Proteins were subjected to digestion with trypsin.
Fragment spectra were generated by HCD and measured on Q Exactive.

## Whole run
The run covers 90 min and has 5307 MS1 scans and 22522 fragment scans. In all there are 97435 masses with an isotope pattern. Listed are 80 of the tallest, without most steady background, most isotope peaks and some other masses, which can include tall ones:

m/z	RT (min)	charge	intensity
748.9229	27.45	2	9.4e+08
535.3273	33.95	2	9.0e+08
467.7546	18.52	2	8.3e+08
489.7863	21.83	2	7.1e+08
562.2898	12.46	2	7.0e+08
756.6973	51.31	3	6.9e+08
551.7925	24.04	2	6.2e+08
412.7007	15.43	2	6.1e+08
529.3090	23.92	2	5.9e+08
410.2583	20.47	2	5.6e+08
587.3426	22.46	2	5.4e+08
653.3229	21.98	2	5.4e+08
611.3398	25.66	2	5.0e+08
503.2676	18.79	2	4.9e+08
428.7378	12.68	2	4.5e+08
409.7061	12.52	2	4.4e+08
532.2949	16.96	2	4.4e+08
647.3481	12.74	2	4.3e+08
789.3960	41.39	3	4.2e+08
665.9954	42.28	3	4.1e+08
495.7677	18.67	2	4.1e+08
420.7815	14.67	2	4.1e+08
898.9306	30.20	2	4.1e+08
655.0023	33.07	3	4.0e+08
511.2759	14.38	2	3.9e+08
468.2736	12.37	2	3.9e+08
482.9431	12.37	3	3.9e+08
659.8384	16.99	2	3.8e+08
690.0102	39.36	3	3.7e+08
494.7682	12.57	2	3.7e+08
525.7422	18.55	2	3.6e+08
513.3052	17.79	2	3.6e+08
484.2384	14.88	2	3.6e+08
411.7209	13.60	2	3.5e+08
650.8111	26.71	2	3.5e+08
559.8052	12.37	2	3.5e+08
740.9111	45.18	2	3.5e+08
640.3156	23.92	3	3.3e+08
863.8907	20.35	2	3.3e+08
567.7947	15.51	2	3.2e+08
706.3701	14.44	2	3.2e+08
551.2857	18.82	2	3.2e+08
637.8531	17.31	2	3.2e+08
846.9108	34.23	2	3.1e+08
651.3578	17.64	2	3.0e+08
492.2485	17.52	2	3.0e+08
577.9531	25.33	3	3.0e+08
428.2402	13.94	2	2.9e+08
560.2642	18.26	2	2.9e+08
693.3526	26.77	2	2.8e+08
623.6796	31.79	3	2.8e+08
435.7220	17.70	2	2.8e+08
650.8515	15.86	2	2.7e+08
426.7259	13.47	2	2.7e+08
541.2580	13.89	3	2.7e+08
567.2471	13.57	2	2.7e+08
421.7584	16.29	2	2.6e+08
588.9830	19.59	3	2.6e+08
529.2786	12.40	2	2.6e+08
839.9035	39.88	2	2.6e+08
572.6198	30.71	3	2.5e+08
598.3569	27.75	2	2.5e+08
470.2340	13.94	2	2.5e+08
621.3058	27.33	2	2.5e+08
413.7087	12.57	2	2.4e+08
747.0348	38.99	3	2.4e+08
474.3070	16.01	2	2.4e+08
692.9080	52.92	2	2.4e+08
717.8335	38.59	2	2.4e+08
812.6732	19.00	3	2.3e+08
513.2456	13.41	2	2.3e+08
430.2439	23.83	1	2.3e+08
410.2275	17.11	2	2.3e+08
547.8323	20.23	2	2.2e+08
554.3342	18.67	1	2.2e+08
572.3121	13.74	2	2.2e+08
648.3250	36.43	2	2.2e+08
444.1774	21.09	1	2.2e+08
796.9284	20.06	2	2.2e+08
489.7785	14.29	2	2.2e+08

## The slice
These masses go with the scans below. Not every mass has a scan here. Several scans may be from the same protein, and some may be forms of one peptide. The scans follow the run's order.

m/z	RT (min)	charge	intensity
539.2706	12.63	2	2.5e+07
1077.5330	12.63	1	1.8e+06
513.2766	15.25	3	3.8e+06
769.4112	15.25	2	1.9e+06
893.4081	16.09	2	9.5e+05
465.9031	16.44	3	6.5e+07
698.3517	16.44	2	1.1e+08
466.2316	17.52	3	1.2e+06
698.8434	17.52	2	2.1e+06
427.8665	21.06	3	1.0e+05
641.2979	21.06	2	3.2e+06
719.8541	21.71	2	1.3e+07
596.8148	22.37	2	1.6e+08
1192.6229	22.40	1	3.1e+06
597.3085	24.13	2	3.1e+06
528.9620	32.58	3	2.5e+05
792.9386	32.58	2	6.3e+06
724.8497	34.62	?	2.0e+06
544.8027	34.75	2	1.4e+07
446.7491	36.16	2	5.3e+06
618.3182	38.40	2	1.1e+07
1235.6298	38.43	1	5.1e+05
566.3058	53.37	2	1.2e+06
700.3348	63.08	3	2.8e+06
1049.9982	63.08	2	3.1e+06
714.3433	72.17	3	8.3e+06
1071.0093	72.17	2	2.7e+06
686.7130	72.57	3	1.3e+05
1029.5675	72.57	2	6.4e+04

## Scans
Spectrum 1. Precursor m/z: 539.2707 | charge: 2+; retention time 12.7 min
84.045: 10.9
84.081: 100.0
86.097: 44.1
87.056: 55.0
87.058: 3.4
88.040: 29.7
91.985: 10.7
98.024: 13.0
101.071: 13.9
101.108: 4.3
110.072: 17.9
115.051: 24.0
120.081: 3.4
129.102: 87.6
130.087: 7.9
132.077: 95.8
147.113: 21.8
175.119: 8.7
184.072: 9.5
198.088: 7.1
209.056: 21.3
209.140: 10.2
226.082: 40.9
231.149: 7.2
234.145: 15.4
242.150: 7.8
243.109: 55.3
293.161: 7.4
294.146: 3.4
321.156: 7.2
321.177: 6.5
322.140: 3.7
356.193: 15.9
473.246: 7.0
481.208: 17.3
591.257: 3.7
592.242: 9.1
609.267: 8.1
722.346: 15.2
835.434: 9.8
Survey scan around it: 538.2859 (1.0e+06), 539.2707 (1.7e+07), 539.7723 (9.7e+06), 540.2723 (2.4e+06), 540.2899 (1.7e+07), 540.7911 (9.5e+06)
Assignment: NQLLQC[Carbamidomethyl]SSK
Reliability: 99%
Other candidates: nothing close
Assigned peaks:
84.045: 10.9 imm Q-NH3
84.081: 100.0 imm K-NH3
86.097: 44.1 imm L/I
87.056: 55.0 a_1
87.058: 3.4 ?
88.040: 29.7 ?
91.985: 10.7 ?
98.024: 13.0 ?
101.071: 13.9 imm Q
101.108: 4.3 imm K
110.072: 17.9 ?
115.051: 24.0 ?
120.081: 3.4 ?
129.102: 87.6 y_1-H2O
130.087: 7.9 y_1-NH3
132.077: 95.8 ?
147.113: 21.8 y_1
175.119: 8.7 ?
184.072: 9.5 ?
198.088: 7.1 ?
209.056: 21.3 ?
209.140: 10.2 ?
226.082: 40.9 b_2-NH3
231.149: 7.2 ?
234.145: 15.4 y_2
242.150: 7.8 ?
243.109: 55.3 b_2
293.161: 7.4 ?
294.146: 3.4 ?
321.156: 7.2 ?
321.177: 6.5 y_3
322.140: 3.7 ?
356.193: 15.9 b_3
473.246: 7.0 y_8-H2O++
481.208: 17.3 y_4
591.257: 3.7 y_5-H2O
592.242: 9.1 y_5-NH3
609.267: 8.1 y_5
722.346: 15.2 y_6
835.434: 9.8 y_7

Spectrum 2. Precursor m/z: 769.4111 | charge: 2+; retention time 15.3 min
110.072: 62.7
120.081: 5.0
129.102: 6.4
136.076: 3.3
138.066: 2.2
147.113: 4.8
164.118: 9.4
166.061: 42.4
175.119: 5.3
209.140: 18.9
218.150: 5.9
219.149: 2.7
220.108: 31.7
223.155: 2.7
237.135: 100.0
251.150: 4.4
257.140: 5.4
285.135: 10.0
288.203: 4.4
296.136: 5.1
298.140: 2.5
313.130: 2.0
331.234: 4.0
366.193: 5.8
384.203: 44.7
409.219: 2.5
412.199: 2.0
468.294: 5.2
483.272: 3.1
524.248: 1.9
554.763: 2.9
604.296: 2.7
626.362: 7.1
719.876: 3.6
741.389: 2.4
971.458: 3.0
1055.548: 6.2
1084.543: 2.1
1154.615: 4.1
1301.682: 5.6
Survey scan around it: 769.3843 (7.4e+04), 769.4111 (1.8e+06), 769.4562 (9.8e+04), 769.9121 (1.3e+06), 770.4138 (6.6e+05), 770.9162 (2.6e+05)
Assignment: VHFVSNIDGTHIAK
Reliability: 99%
Other candidates: nothing close
Assigned peaks:
110.072: 62.7 imm H
120.081: 5.0 imm F
129.102: 6.4 y_1-H2O
136.076: 3.3 ?
138.066: 2.2 ?
147.113: 4.8 y_1
164.118: 9.4 ?
166.061: 42.4 ?
175.119: 5.3 ?
209.140: 18.9 a_2
218.150: 5.9 y_2
219.149: 2.7 ?
220.108: 31.7 ?
223.155: 2.7 int. HI-CO
237.135: 100.0 b_2
251.150: 4.4 int. HI
257.140: 5.4 int. HF-CO
285.135: 10.0 int. HF
288.203: 4.4 ?
296.136: 5.1 int. GTH
298.140: 2.5 ?
313.130: 2.0 ?
331.234: 4.0 y_3
366.193: 5.8 b_3-H2O
384.203: 44.7 b_3
409.219: 2.5 int. GTHI
412.199: 2.0 ?
468.294: 5.2 y_4
483.272: 3.1 b_4
524.248: 1.9 ?
554.763: 2.9 ?
604.296: 2.7 b_11++
626.362: 7.1 y_6
719.876: 3.6 y_13++
741.389: 2.4 y_7
971.458: 3.0 ?
1055.548: 6.2 y_10
1084.543: 2.1 ?
1154.615: 4.1 y_11
1301.682: 5.6 y_12

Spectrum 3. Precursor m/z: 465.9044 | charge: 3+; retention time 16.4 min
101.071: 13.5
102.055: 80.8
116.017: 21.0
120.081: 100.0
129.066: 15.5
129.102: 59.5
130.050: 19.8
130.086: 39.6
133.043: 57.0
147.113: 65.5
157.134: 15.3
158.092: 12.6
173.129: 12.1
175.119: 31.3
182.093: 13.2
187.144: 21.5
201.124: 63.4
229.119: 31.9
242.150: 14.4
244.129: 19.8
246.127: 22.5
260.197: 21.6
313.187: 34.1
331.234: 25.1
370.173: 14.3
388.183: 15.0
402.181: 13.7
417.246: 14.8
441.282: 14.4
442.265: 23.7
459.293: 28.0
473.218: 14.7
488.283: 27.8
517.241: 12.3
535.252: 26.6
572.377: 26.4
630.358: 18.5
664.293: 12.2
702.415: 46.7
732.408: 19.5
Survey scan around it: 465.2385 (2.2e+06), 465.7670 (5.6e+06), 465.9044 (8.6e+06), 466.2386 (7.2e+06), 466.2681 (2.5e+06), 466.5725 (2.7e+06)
Assignment: KDGSFEC[Carbamidomethyl]IQAIK
Reliability: 99%
Other candidates: nothing close
Assigned peaks:
101.071: 13.5 imm Q
102.055: 80.8 imm E
116.017: 21.0 ?
120.081: 100.0 imm F
129.066: 15.5 ?
129.102: 59.5 y_1-H2O
130.050: 19.8 ?
130.086: 39.6 y_1-NH3
133.043: 57.0 imm C(cam)
147.113: 65.5 y_1
157.134: 15.3 ?
158.092: 12.6 ?
173.129: 12.1 ?
175.119: 31.3 ?
182.093: 13.2 ?
187.144: 21.5 ?
201.124: 63.4 ?
229.119: 31.9 ?
242.150: 14.4 ?
244.129: 19.8 b_2
246.127: 22.5 ?
260.197: 21.6 y_2
313.187: 34.1 int. IQA
331.234: 25.1 y_3
370.173: 14.3 b_4-H2O
388.183: 15.0 b_4
402.181: 13.7 int. C[Carbamidomethyl]IQ
417.246: 14.8 ?
441.282: 14.4 y_4-H2O
442.265: 23.7 y_4-NH3
459.293: 28.0 y_4
473.218: 14.7 int. C[Carbamidomethyl]IQA
488.283: 27.8 ?
517.241: 12.3 b_5-H2O
535.252: 26.6 b_5
572.377: 26.4 y_5
630.358: 18.5 ?
664.293: 12.2 b_6
702.415: 46.7 ?
732.408: 19.5 y_6

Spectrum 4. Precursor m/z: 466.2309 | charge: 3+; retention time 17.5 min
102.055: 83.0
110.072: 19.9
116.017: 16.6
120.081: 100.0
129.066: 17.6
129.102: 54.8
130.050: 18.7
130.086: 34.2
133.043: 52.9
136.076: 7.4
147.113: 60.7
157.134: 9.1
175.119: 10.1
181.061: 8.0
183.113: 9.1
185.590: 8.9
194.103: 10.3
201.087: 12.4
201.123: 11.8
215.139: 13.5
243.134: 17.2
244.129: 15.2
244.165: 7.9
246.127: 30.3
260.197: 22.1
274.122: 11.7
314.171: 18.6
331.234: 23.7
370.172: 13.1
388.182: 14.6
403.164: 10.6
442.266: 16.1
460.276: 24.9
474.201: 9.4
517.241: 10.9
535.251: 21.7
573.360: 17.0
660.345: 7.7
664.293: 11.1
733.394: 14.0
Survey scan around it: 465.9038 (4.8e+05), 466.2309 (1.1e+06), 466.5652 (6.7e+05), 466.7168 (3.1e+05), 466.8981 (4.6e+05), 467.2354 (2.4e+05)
Relative to scan 3, this peptide measures about 0.98 Da heavier. Shared peaks include scan 3's b_2, b_4, b_5, b_6, y_1, y_2 and y_3. Shifted by that mass: scan 3's y_4 to 460.276, y_5 to 573.360, y_6 to 733.394.
Assignment: KDGSFEC[Carbamidomethyl]IQ[Deamidated]AIK
Reliability: 99%
Other candidates: nothing close
Assigned peaks:
102.055: 83.0 imm E
110.072: 19.9 ?
116.017: 16.6 ?
120.081: 100.0 imm F
129.066: 17.6 ?
129.102: 54.8 y_1-H2O
130.050: 18.7 ?
130.086: 34.2 y_1-NH3
133.043: 52.9 imm C(cam)
136.076: 7.4 ?
147.113: 60.7 y_1
157.134: 9.1 ?
175.119: 10.1 ?
181.061: 8.0 ?
183.113: 9.1 ?
185.590: 8.9 b_4-H2O++
194.103: 10.3 ?
201.087: 12.4 int. Q[Deamidated]A
201.123: 11.8 ?
215.139: 13.5 int. IQ[Deamidated]-CO
243.134: 17.2 int. IQ[Deamidated]
244.129: 15.2 b_2
244.165: 7.9 ?
246.127: 30.3 int. C[Carbamidomethyl]I-CO
260.197: 22.1 y_2
274.122: 11.7 int. C[Carbamidomethyl]I
314.171: 18.6 int. IQ[Deamidated]A
331.234: 23.7 y_3
370.172: 13.1 b_4-H2O
388.182: 14.6 b_4
403.164: 10.6 int. EC[Carbamidomethyl]I
442.266: 16.1 y_4-H2O
460.276: 24.9 y_4
474.201: 9.4 int. C[Carbamidomethyl]IQ[Deamidated]A
517.241: 10.9 b_5-H2O
535.251: 21.7 b_5
573.360: 17.0 y_5
660.345: 7.7 ?
664.293: 11.1 b_6
733.394: 14.0 y_6

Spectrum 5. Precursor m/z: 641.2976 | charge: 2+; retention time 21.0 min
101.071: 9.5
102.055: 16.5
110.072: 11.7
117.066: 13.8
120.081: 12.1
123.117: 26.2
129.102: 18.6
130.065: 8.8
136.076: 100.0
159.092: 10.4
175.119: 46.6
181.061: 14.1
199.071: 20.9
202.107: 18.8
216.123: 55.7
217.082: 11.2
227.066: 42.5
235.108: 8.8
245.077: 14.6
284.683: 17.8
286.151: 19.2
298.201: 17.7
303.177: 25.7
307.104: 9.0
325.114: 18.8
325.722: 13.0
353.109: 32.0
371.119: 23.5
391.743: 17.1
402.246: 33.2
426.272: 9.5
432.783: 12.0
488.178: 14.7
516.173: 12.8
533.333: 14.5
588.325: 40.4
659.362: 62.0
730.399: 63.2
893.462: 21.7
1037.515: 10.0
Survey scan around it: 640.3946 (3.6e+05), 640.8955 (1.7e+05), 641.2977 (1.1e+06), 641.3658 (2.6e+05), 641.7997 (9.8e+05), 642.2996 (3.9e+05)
Assignment: EDGSYAAWVQR
Reliability: 99%
Other candidates: nothing close
Assigned peaks:
101.071: 9.5 imm Q
102.055: 16.5 a_1
110.072: 11.7 ?
117.066: 13.8 ?
120.081: 12.1 ?
123.117: 26.2 ?
129.102: 18.6 ?
130.065: 8.8 ?
136.076: 100.0 imm Y
159.092: 10.4 imm W
175.119: 46.6 y_1
181.061: 14.1 ?
199.071: 20.9 ?
202.107: 18.8 ?
216.123: 55.7 ?
217.082: 11.2 a_2
227.066: 42.5 b_2-H2O
235.108: 8.8 int. YA
245.077: 14.6 b_2
284.683: 17.8 ?
286.151: 19.2 y_2-NH3
298.201: 17.7 ?
303.177: 25.7 y_2
307.104: 9.0 ?
325.114: 18.8 ?
325.722: 13.0 ?
353.109: 32.0 ?
371.119: 23.5 b_4-H2O
391.743: 17.1 ?
402.246: 33.2 y_3
426.272: 9.5 ?
432.783: 12.0 ?
488.178: 14.7 ?
516.173: 12.8 ?
533.333: 14.5 ?
588.325: 40.4 y_4
659.362: 62.0 y_5
730.399: 63.2 y_6
893.462: 21.7 y_7
1037.515: 10.0 y_9

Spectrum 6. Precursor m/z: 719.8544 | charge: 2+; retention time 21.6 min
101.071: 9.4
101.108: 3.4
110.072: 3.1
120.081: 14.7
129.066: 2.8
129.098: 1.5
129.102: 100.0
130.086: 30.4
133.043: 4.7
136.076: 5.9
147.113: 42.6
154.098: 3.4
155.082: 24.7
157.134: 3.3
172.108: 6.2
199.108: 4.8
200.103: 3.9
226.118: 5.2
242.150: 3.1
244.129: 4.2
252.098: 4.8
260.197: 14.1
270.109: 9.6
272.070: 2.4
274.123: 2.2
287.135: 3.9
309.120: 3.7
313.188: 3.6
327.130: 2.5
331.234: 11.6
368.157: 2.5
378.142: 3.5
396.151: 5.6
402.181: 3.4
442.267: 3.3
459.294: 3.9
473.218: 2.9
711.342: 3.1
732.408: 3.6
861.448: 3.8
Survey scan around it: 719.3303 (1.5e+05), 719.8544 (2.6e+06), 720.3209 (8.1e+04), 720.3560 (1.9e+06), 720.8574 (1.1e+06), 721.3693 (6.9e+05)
Compared with scan 3, this peptide measures about 43.00 Da heavier. Recurring here: scan 3's y_1, y_2, y_3, y_4 and y_6. Moved by the same mass: that scan's b_2 to 287.135.
Assignment: [Carbamyl]-KDGSFEC[Carbamidomethyl]IQAIK
Reliability: 90%
Other candidates: nothing close
Assigned peaks:
101.071: 9.4 imm Q
101.108: 3.4 imm K
110.072: 3.1 ?
120.081: 14.7 imm F
129.066: 2.8 ?
129.098: 1.5 ?
129.102: 100.0 y_1-H2O
130.086: 30.4 y_1-NH3
133.043: 4.7 imm C(cam)
136.076: 5.9 ?
147.113: 42.6 y_1
154.098: 3.4 ?
155.082: 24.7 ?
157.134: 3.3 ?
172.108: 6.2 b_1
199.108: 4.8 ?
200.103: 3.9 int. QA
226.118: 5.2 ?
242.150: 3.1 int. IQ
244.129: 4.2 ?
252.098: 4.8 ?
260.197: 14.1 y_2
270.109: 9.6 b_2-NH3
272.070: 2.4 ?
274.123: 2.2 int. C[Carbamidomethyl]I
287.135: 3.9 b_2
309.120: 3.7 ?
313.188: 3.6 int. IQA
327.130: 2.5 b_3-NH3
331.234: 11.6 y_3
368.157: 2.5 ?
378.142: 3.5 ?
396.151: 5.6 ?
402.181: 3.4 int. C[Carbamidomethyl]IQ
442.267: 3.3 y_4-NH3
459.294: 3.9 y_4
473.218: 2.9 int. C[Carbamidomethyl]IQA
711.342: 3.1 p-NH3++
732.408: 3.6 y_6
861.448: 3.8 y_7

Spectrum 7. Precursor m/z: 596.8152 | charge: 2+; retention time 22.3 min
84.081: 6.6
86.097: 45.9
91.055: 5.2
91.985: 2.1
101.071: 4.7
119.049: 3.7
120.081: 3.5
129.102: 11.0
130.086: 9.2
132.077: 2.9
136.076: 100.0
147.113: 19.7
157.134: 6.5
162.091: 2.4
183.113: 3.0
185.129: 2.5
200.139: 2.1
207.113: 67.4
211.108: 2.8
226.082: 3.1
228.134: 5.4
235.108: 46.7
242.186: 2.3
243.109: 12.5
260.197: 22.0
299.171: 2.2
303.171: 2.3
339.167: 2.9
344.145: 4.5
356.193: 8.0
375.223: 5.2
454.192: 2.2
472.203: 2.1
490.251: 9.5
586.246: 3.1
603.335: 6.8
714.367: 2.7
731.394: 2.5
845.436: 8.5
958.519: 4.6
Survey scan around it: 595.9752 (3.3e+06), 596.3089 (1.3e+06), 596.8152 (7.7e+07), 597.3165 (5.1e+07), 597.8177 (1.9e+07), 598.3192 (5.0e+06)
Assignment: YALNQIDDIK
Reliability: 99%
Other candidates: nothing close
Assigned peaks:
84.081: 6.6 imm K-NH3
86.097: 45.9 imm L/I
91.055: 5.2 ?
91.985: 2.1 ?
101.071: 4.7 imm Q
119.049: 3.7 ?
120.081: 3.5 ?
129.102: 11.0 y_1-H2O
130.086: 9.2 y_1-NH3
132.077: 2.9 ?
136.076: 100.0 imm Y
147.113: 19.7 y_1
157.134: 6.5 int. AL-CO
162.091: 2.4 ?
183.113: 3.0 ?
185.129: 2.5 int. AL
200.139: 2.1 int. LN-CO
207.113: 67.4 a_2
211.108: 2.8 ?
226.082: 3.1 ?
228.134: 5.4 int. LN
235.108: 46.7 b_2
242.186: 2.3 y_2-H2O
243.109: 12.5 int. NQ
260.197: 22.0 y_2
299.171: 2.2 int. ALN
303.171: 2.3 ?
339.167: 2.9 ?
344.145: 4.5 int. IDD
356.193: 8.0 int. LNQ
375.223: 5.2 y_3
454.192: 2.2 ?
472.203: 2.1 int. QIDD
490.251: 9.5 y_4
586.246: 3.1 ?
603.335: 6.8 y_5
714.367: 2.7 y_6-NH3
731.394: 2.5 y_6
845.436: 8.5 y_7
958.519: 4.6 y_8

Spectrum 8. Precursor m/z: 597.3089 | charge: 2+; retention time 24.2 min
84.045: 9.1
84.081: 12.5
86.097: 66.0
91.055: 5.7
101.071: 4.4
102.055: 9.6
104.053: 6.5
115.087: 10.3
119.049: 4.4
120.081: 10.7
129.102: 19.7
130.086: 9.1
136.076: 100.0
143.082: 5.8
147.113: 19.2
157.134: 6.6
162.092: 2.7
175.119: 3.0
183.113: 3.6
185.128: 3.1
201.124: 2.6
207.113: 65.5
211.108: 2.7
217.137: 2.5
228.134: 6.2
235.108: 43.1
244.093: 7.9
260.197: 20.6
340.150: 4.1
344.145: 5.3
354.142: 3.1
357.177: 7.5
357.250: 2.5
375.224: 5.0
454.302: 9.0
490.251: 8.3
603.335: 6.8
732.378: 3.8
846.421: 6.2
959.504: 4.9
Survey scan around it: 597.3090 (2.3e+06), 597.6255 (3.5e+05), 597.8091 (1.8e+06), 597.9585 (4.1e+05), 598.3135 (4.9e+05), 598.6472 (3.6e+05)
Against scan 7, the neutral mass is about 0.99 Da heavier. Recurring here: scan 7's b_2, y_1, y_2, y_3, y_4 and y_5. Shifted by that mass: that scan's y_6 to 732.378, y_7 to 846.421, y_8 to 959.504.
Assignment: YALNQ[Deamidated]IDDIK
Reliability: 95%
Other candidates: nothing close
Assigned peaks:
84.045: 9.1 ?
84.081: 12.5 imm K-NH3
86.097: 66.0 imm L/I
91.055: 5.7 ?
101.071: 4.4 ?
102.055: 9.6 ?
104.053: 6.5 ?
115.087: 10.3 ?
119.049: 4.4 ?
120.081: 10.7 ?
129.102: 19.7 y_1-H2O
130.086: 9.1 y_1-NH3
136.076: 100.0 imm Y
143.082: 5.8 ?
147.113: 19.2 y_1
157.134: 6.6 int. AL-CO
162.092: 2.7 ?
175.119: 3.0 ?
183.113: 3.6 ?
185.128: 3.1 int. AL
201.124: 2.6 ?
207.113: 65.5 a_2
211.108: 2.7 ?
217.137: 2.5 ?
228.134: 6.2 int. LN
235.108: 43.1 b_2
244.093: 7.9 int. NQ[Deamidated]
260.197: 20.6 y_2
340.150: 4.1 ?
344.145: 5.3 int. IDD
354.142: 3.1 ?
357.177: 7.5 int. LNQ[Deamidated]
357.250: 2.5 ?
375.224: 5.0 y_3
454.302: 9.0 ?
490.251: 8.3 y_4
603.335: 6.8 y_5
732.378: 3.8 y_6
846.421: 6.2 y_7
959.504: 4.9 y_8

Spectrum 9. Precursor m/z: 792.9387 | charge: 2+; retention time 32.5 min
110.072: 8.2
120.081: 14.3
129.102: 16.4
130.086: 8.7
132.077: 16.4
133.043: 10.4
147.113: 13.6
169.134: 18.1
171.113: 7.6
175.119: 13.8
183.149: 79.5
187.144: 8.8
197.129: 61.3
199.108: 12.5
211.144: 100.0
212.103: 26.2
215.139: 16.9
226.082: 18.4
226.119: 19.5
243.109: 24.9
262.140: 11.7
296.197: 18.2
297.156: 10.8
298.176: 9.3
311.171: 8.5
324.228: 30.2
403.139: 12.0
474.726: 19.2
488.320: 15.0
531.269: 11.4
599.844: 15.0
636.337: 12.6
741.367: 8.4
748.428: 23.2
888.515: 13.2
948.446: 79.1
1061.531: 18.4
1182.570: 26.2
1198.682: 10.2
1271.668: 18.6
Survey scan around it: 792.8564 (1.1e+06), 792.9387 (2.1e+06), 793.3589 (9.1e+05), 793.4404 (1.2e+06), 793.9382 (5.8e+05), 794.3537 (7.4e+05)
Assignment: LTVPILPNSEC[Carbamidomethyl]TLK
Reliability: 90%
Other candidates: nothing close
Assigned peaks:
110.072: 8.2 ?
120.081: 14.3 ?
129.102: 16.4 y_1-H2O
130.086: 8.7 y_1-NH3
132.077: 16.4 ?
133.043: 10.4 imm C(cam)
147.113: 13.6 y_1
169.134: 18.1 ?
171.113: 7.6 ?
175.119: 13.8 ?
183.149: 79.5 ?
187.144: 8.8 a_2
197.129: 61.3 b_2-H2O
199.108: 12.5 ?
211.144: 100.0 ?
212.103: 26.2 ?
215.139: 16.9 b_2
226.082: 18.4 ?
226.119: 19.5 ?
243.109: 24.9 ?
262.140: 11.7 ?
296.197: 18.2 b_3-H2O
297.156: 10.8 ?
298.176: 9.3 int. TVP
311.171: 8.5 ?
324.228: 30.2 int. PIL
403.139: 12.0 ?
474.726: 19.2 y_8++
488.320: 15.0 ?
531.269: 11.4 y_9++
599.844: 15.0 ?
636.337: 12.6 y_11++
741.367: 8.4 ?
748.428: 23.2 ?
888.515: 13.2 ?
948.446: 79.1 y_8
1061.531: 18.4 y_9
1182.570: 26.2 ?
1198.682: 10.2 ?
1271.668: 18.6 y_11

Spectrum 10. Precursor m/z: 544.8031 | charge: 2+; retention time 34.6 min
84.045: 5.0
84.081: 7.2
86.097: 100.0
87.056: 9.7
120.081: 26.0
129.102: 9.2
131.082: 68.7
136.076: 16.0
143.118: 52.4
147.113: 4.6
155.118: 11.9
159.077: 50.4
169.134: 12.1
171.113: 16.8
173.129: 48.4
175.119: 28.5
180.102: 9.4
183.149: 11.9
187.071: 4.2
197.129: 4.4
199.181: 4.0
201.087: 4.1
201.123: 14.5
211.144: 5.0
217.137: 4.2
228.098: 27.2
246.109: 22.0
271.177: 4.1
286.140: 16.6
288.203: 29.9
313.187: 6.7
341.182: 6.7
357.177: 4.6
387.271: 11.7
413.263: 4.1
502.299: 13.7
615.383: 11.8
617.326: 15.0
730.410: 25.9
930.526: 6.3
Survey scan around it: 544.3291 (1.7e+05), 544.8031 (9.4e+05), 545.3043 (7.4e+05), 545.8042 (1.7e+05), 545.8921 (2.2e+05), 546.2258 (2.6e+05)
Assignment: SASILDDVLR
Reliability: 99%
Other candidates: nothing close
Assigned peaks:
84.045: 5.0 ?
84.081: 7.2 ?
86.097: 100.0 imm L/I
87.056: 9.7 ?
120.081: 26.0 ?
129.102: 9.2 ?
131.082: 68.7 a_2
136.076: 16.0 ?
143.118: 52.4 ?
147.113: 4.6 ?
155.118: 11.9 ?
159.077: 50.4 b_2
169.134: 12.1 ?
171.113: 16.8 ?
173.129: 48.4 int. SI-CO
175.119: 28.5 y_1
180.102: 9.4 ?
183.149: 11.9 ?
187.071: 4.2 ?
197.129: 4.4 ?
199.181: 4.0 ?
201.087: 4.1 ?
201.123: 14.5 int. SI
211.144: 5.0 ?
217.137: 4.2 ?
228.098: 27.2 b_3-H2O
246.109: 22.0 b_3
271.177: 4.1 y_2-NH3
286.140: 16.6 ?
288.203: 29.9 y_2
313.187: 6.7 ?
341.182: 6.7 b_4-H2O
357.177: 4.6 ?
387.271: 11.7 y_3
413.263: 4.1 ?
502.299: 13.7 y_4
615.383: 11.8 ?
617.326: 15.0 y_5
730.410: 25.9 y_6
930.526: 6.3 y_8

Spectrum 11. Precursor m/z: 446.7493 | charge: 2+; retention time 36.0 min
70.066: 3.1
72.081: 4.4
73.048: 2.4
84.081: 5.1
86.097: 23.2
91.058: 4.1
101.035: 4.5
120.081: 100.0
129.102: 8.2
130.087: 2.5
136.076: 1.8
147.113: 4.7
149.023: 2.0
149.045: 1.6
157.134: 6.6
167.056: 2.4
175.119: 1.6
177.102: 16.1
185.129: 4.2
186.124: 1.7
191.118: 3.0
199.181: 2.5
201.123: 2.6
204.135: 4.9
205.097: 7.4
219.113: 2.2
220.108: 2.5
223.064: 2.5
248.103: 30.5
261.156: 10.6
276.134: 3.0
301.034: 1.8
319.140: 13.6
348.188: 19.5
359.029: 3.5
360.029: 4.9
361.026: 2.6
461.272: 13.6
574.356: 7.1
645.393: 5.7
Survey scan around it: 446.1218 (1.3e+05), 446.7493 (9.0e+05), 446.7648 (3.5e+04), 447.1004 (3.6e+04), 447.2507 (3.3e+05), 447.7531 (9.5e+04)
Assignment: no confident match

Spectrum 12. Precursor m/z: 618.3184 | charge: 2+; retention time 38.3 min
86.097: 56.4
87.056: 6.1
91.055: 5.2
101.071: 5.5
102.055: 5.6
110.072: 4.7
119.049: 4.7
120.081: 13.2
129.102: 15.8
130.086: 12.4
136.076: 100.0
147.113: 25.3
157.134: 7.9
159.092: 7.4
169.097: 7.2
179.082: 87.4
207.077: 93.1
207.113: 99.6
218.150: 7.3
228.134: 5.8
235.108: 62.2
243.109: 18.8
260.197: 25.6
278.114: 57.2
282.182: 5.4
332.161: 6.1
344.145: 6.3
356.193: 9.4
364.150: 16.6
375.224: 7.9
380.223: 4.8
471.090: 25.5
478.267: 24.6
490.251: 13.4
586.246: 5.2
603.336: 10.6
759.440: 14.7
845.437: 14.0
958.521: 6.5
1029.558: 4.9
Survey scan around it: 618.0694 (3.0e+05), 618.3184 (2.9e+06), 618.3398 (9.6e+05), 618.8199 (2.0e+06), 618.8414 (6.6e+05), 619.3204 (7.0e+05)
Against scan 7, this peptide measures about 43.01 Da heavier. Recurring here: that scan's y_1, y_2, y_3, y_4, y_5, y_7 and y_8. Shifted by that mass: that scan's b_2 to 278.114.
Assignment: [Carbamyl]-YALNQIDDIK
Reliability: 90%
Other candidates: nothing close
Assigned peaks:
86.097: 56.4 imm L/I
87.056: 6.1 imm N
91.055: 5.2 ?
101.071: 5.5 imm Q
102.055: 5.6 ?
110.072: 4.7 ?
119.049: 4.7 ?
120.081: 13.2 ?
129.102: 15.8 y_1-H2O
130.086: 12.4 y_1-NH3
136.076: 100.0 imm Y
147.113: 25.3 y_1
157.134: 7.9 ?
159.092: 7.4 ?
169.097: 7.2 ?
179.082: 87.4 a_1
207.077: 93.1 b_1
207.113: 99.6 ?
218.150: 7.3 ?
228.134: 5.8 int. LN
235.108: 62.2 ?
243.109: 18.8 int. NQ
260.197: 25.6 y_2
278.114: 57.2 b_2
282.182: 5.4 ?
332.161: 6.1 ?
344.145: 6.3 int. IDD
356.193: 9.4 int. LNQ
364.150: 16.6 ?
375.224: 7.9 y_3
380.223: 4.8 ?
471.090: 25.5 ?
478.267: 24.6 ?
490.251: 13.4 y_4
586.246: 5.2 ?
603.336: 10.6 y_5
759.440: 14.7 ?
845.437: 14.0 y_7
958.521: 6.5 y_8
1029.558: 4.9 y_9

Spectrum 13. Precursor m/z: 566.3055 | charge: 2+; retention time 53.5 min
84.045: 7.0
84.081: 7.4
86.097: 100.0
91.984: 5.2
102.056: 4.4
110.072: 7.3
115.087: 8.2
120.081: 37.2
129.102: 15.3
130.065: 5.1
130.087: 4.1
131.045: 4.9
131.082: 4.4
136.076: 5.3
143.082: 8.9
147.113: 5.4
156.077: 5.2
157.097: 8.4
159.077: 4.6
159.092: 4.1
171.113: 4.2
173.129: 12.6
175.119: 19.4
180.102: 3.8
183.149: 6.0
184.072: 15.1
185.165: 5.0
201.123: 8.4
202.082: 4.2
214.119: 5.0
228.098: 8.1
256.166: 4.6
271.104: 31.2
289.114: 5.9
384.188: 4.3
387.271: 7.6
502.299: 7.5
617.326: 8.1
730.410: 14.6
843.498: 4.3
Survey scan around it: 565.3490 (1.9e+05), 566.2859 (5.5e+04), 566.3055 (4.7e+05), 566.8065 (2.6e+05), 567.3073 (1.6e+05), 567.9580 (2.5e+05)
Compared with scan 10, the neutral mass is about 43.00 Da heavier. Shared peaks include scan 10's y_1, y_3, y_4, y_5 and y_6. Shifted by that mass: that scan's b_2 to 202.082, b_3 to 289.114.
Assignment: [Carbamyl]-SASILDDVLR
Reliability: 90%
Other candidates: nothing close
Assigned peaks:
84.045: 7.0 ?
84.081: 7.4 ?
86.097: 100.0 imm L/I
91.984: 5.2 ?
102.056: 4.4 ?
110.072: 7.3 ?
115.087: 8.2 ?
120.081: 37.2 ?
129.102: 15.3 ?
130.065: 5.1 ?
130.087: 4.1 ?
131.045: 4.9 b_1
131.082: 4.4 int. AS-CO
136.076: 5.3 ?
143.082: 8.9 ?
147.113: 5.4 ?
156.077: 5.2 ?
157.097: 8.4 ?
159.077: 4.6 int. AS
159.092: 4.1 ?
171.113: 4.2 ?
173.129: 12.6 int. SI-CO
175.119: 19.4 y_1
180.102: 3.8 ?
183.149: 6.0 ?
184.072: 15.1 b_2-H2O
185.165: 5.0 ?
201.123: 8.4 int. SI
202.082: 4.2 b_2
214.119: 5.0 ?
228.098: 8.1 ?
256.166: 4.6 ?
271.104: 31.2 b_3-H2O
289.114: 5.9 b_3
384.188: 4.3 b_4-H2O
387.271: 7.6 y_3
502.299: 7.5 y_4
617.326: 8.1 y_5
730.410: 14.6 y_6
843.498: 4.3 y_7

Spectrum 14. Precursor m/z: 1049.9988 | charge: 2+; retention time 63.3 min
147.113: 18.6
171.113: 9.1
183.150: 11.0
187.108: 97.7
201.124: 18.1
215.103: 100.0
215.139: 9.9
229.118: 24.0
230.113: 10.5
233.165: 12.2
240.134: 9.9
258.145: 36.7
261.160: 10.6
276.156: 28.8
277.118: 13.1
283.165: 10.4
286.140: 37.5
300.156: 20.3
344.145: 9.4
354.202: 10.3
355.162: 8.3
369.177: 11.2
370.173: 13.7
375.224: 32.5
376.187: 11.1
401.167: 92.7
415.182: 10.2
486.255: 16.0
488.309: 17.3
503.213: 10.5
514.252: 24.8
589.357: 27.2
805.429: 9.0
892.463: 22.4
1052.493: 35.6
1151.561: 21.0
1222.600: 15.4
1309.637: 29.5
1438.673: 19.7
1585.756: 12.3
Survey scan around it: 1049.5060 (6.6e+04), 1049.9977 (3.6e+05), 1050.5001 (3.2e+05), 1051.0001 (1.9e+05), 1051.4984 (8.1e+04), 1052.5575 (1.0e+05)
Assignment: DVADLFQ[Deamidated]SAVC[Carbamidomethyl]SSETLVEK
Reliability: 99%
Other candidates: nothing close
Assigned peaks:
147.113: 18.6 y_1
171.113: 9.1 int. VA
183.150: 11.0 ?
187.108: 97.7 a_2
201.124: 18.1 int. DL-CO
215.103: 100.0 b_2
215.139: 9.9 int. TL
229.118: 24.0 int. DL
230.113: 10.5 ?
233.165: 12.2 int. LF-CO
240.134: 9.9 ?
258.145: 36.7 a_3
261.160: 10.6 int. LF
276.156: 28.8 y_2
277.118: 13.1 int. FQ[Deamidated]
283.165: 10.4 ?
286.140: 37.5 b_3
300.156: 20.3 int. ADL
344.145: 9.4 ?
354.202: 10.3 ?
355.162: 8.3 ?
369.177: 11.2 ?
370.173: 13.7 ?
375.224: 32.5 y_3
376.187: 11.1 int. DLF
401.167: 92.7 b_4
415.182: 10.2 ?
486.255: 16.0 a_5
488.309: 17.3 y_4
503.213: 10.5 ?
514.252: 24.8 b_5
589.357: 27.2 y_5
805.429: 9.0 y_7
892.463: 22.4 y_8
1052.493: 35.6 y_9
1151.561: 21.0 y_10
1222.600: 15.4 y_11
1309.637: 29.5 y_12
1438.673: 19.7 y_13
1585.756: 12.3 y_14

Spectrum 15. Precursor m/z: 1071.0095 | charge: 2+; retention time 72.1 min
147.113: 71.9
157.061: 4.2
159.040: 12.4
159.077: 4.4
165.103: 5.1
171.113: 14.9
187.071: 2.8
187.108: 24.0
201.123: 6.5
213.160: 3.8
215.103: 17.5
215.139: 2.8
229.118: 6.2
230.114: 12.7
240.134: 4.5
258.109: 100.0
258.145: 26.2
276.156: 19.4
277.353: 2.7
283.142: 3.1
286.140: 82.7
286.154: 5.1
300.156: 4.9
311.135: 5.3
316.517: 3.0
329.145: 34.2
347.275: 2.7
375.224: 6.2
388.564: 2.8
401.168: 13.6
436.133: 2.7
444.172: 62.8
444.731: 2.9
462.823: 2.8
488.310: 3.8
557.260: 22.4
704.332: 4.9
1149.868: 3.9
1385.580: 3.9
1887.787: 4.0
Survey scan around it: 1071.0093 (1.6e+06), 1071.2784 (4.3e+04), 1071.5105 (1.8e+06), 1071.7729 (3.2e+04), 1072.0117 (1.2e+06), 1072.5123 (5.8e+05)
Relative to scan 14, this peptide measures about 42.02 Da heavier. The peaks in common include that scan's y_1, y_2, y_3 and y_4.
Assignment: [Carbamyl]-DVADLFQSAVC[Carbamidomethyl]SSETLVEK
Reliability: 90%
Other candidates: nothing close
Assigned peaks:
147.113: 71.9 y_1
157.061: 4.2 ?
159.040: 12.4 b_1
159.077: 4.4 int. SA
165.103: 5.1 ?
171.113: 14.9 int. VA
187.071: 2.8 int. AD
187.108: 24.0 ?
201.123: 6.5 int. DL-CO
213.160: 3.8 int. LV
215.103: 17.5 ?
215.139: 2.8 int. TL
229.118: 6.2 int. DL
230.114: 12.7 a_2
240.134: 4.5 ?
258.109: 100.0 b_2
258.145: 26.2 y_2-H2O
276.156: 19.4 y_2
277.353: 2.7 ?
283.142: 3.1 ?
286.140: 82.7 int. VAD
286.154: 5.1 ?
300.156: 4.9 int. ADL
311.135: 5.3 b_3-H2O
316.517: 3.0 ?
329.145: 34.2 b_3
347.275: 2.7 ?
375.224: 6.2 y_3
388.564: 2.8 ?
401.168: 13.6 ?
436.133: 2.7 ?
444.172: 62.8 b_4
444.731: 2.9 ?
462.823: 2.8 ?
488.310: 3.8 y_4
557.260: 22.4 b_5
704.332: 4.9 b_6
1149.868: 3.9 ?
1385.580: 3.9 ?
1887.787: 4.0 ?

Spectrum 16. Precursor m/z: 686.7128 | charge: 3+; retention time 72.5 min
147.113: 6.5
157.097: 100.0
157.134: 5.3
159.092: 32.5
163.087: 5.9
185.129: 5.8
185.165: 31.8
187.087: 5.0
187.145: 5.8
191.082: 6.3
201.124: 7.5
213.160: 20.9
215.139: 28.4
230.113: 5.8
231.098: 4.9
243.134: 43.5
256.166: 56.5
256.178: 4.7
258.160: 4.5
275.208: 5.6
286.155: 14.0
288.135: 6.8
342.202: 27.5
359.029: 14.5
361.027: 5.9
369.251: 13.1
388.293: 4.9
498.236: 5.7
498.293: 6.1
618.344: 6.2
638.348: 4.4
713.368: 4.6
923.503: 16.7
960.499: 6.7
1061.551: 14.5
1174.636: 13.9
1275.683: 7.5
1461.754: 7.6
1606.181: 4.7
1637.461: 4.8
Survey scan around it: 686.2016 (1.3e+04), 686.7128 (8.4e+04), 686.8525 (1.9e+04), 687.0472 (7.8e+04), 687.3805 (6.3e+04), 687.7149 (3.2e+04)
Assignment: [Carbamyl]-LVLEVWTLTNEVDDLKK
Reliability: 90%
Other candidates: nothing close
Assigned peaks:
147.113: 6.5 y_1
157.097: 100.0 b_1
157.134: 5.3 ?
159.092: 32.5 imm W
163.087: 5.9 ?
185.129: 5.8 ?
185.165: 31.8 int. VL-CO
187.087: 5.0 ?
187.145: 5.8 int. TL-CO
191.082: 6.3 ?
201.124: 7.5 ?
213.160: 20.9 int. VL
215.139: 28.4 int. TL
230.113: 5.8 ?
231.098: 4.9 ?
243.134: 43.5 int. LE
256.166: 56.5 b_2
256.178: 4.7 ?
258.160: 4.5 int. VW-CO
275.208: 5.6 y_2
286.155: 14.0 int. VW
288.135: 6.8 int. WT
342.202: 27.5 int. VLE
359.029: 14.5 ?
361.027: 5.9 ?
369.251: 13.1 b_3
388.293: 4.9 y_3
498.236: 5.7 ?
498.293: 6.1 b_4
618.344: 6.2 y_5
638.348: 4.4 y_11++
713.368: 4.6 ?
923.503: 16.7 ?
960.499: 6.7 y_8
1061.551: 14.5 y_9
1174.636: 13.9 y_10
1275.683: 7.5 y_11
1461.754: 7.6 y_12
1606.181: 4.7 ?
1637.461: 4.8 ?

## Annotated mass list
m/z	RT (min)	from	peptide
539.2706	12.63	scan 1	NQLLQC[Carbamidomethyl]SSK
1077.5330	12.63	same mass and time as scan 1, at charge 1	NQLLQC[Carbamidomethyl]SSK
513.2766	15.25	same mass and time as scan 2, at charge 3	VHFVSNIDGTHIAK
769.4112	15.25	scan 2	VHFVSNIDGTHIAK
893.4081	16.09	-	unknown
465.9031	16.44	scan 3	KDGSFEC[Carbamidomethyl]IQAIK
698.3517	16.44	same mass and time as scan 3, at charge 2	KDGSFEC[Carbamidomethyl]IQAIK
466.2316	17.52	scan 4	KDGSFEC[Carbamidomethyl]IQ[Deamidated]AIK
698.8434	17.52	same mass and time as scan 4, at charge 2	KDGSFEC[Carbamidomethyl]IQ[Deamidated]AIK
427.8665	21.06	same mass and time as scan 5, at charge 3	EDGSYAAWVQR
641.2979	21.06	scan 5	EDGSYAAWVQR
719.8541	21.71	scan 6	[Carbamyl]-KDGSFEC[Carbamidomethyl]IQAIK
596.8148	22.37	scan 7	YALNQIDDIK
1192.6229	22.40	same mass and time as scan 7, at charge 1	YALNQIDDIK
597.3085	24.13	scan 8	YALNQ[Deamidated]IDDIK
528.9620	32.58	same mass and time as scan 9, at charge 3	LTVPILPNSEC[Carbamidomethyl]TLK
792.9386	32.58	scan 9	LTVPILPNSEC[Carbamidomethyl]TLK
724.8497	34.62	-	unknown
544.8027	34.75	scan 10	SASILDDVLR
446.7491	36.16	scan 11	unknown
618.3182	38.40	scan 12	[Carbamyl]-YALNQIDDIK
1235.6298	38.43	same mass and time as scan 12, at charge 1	[Carbamyl]-YALNQIDDIK
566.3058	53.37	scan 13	[Carbamyl]-SASILDDVLR
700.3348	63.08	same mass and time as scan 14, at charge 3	DVADLFQ[Deamidated]SAVC[Carbamidomethyl]SSETLVEK
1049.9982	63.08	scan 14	DVADLFQ[Deamidated]SAVC[Carbamidomethyl]SSETLVEK
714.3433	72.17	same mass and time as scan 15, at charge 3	[Carbamyl]-DVADLFQSAVC[Carbamidomethyl]SSETLVEK
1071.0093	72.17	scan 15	[Carbamyl]-DVADLFQSAVC[Carbamidomethyl]SSETLVEK
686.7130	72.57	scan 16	[Carbamyl]-LVLEVWTLTNEVDDLKK
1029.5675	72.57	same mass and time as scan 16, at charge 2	[Carbamyl]-LVLEVWTLTNEVDDLKK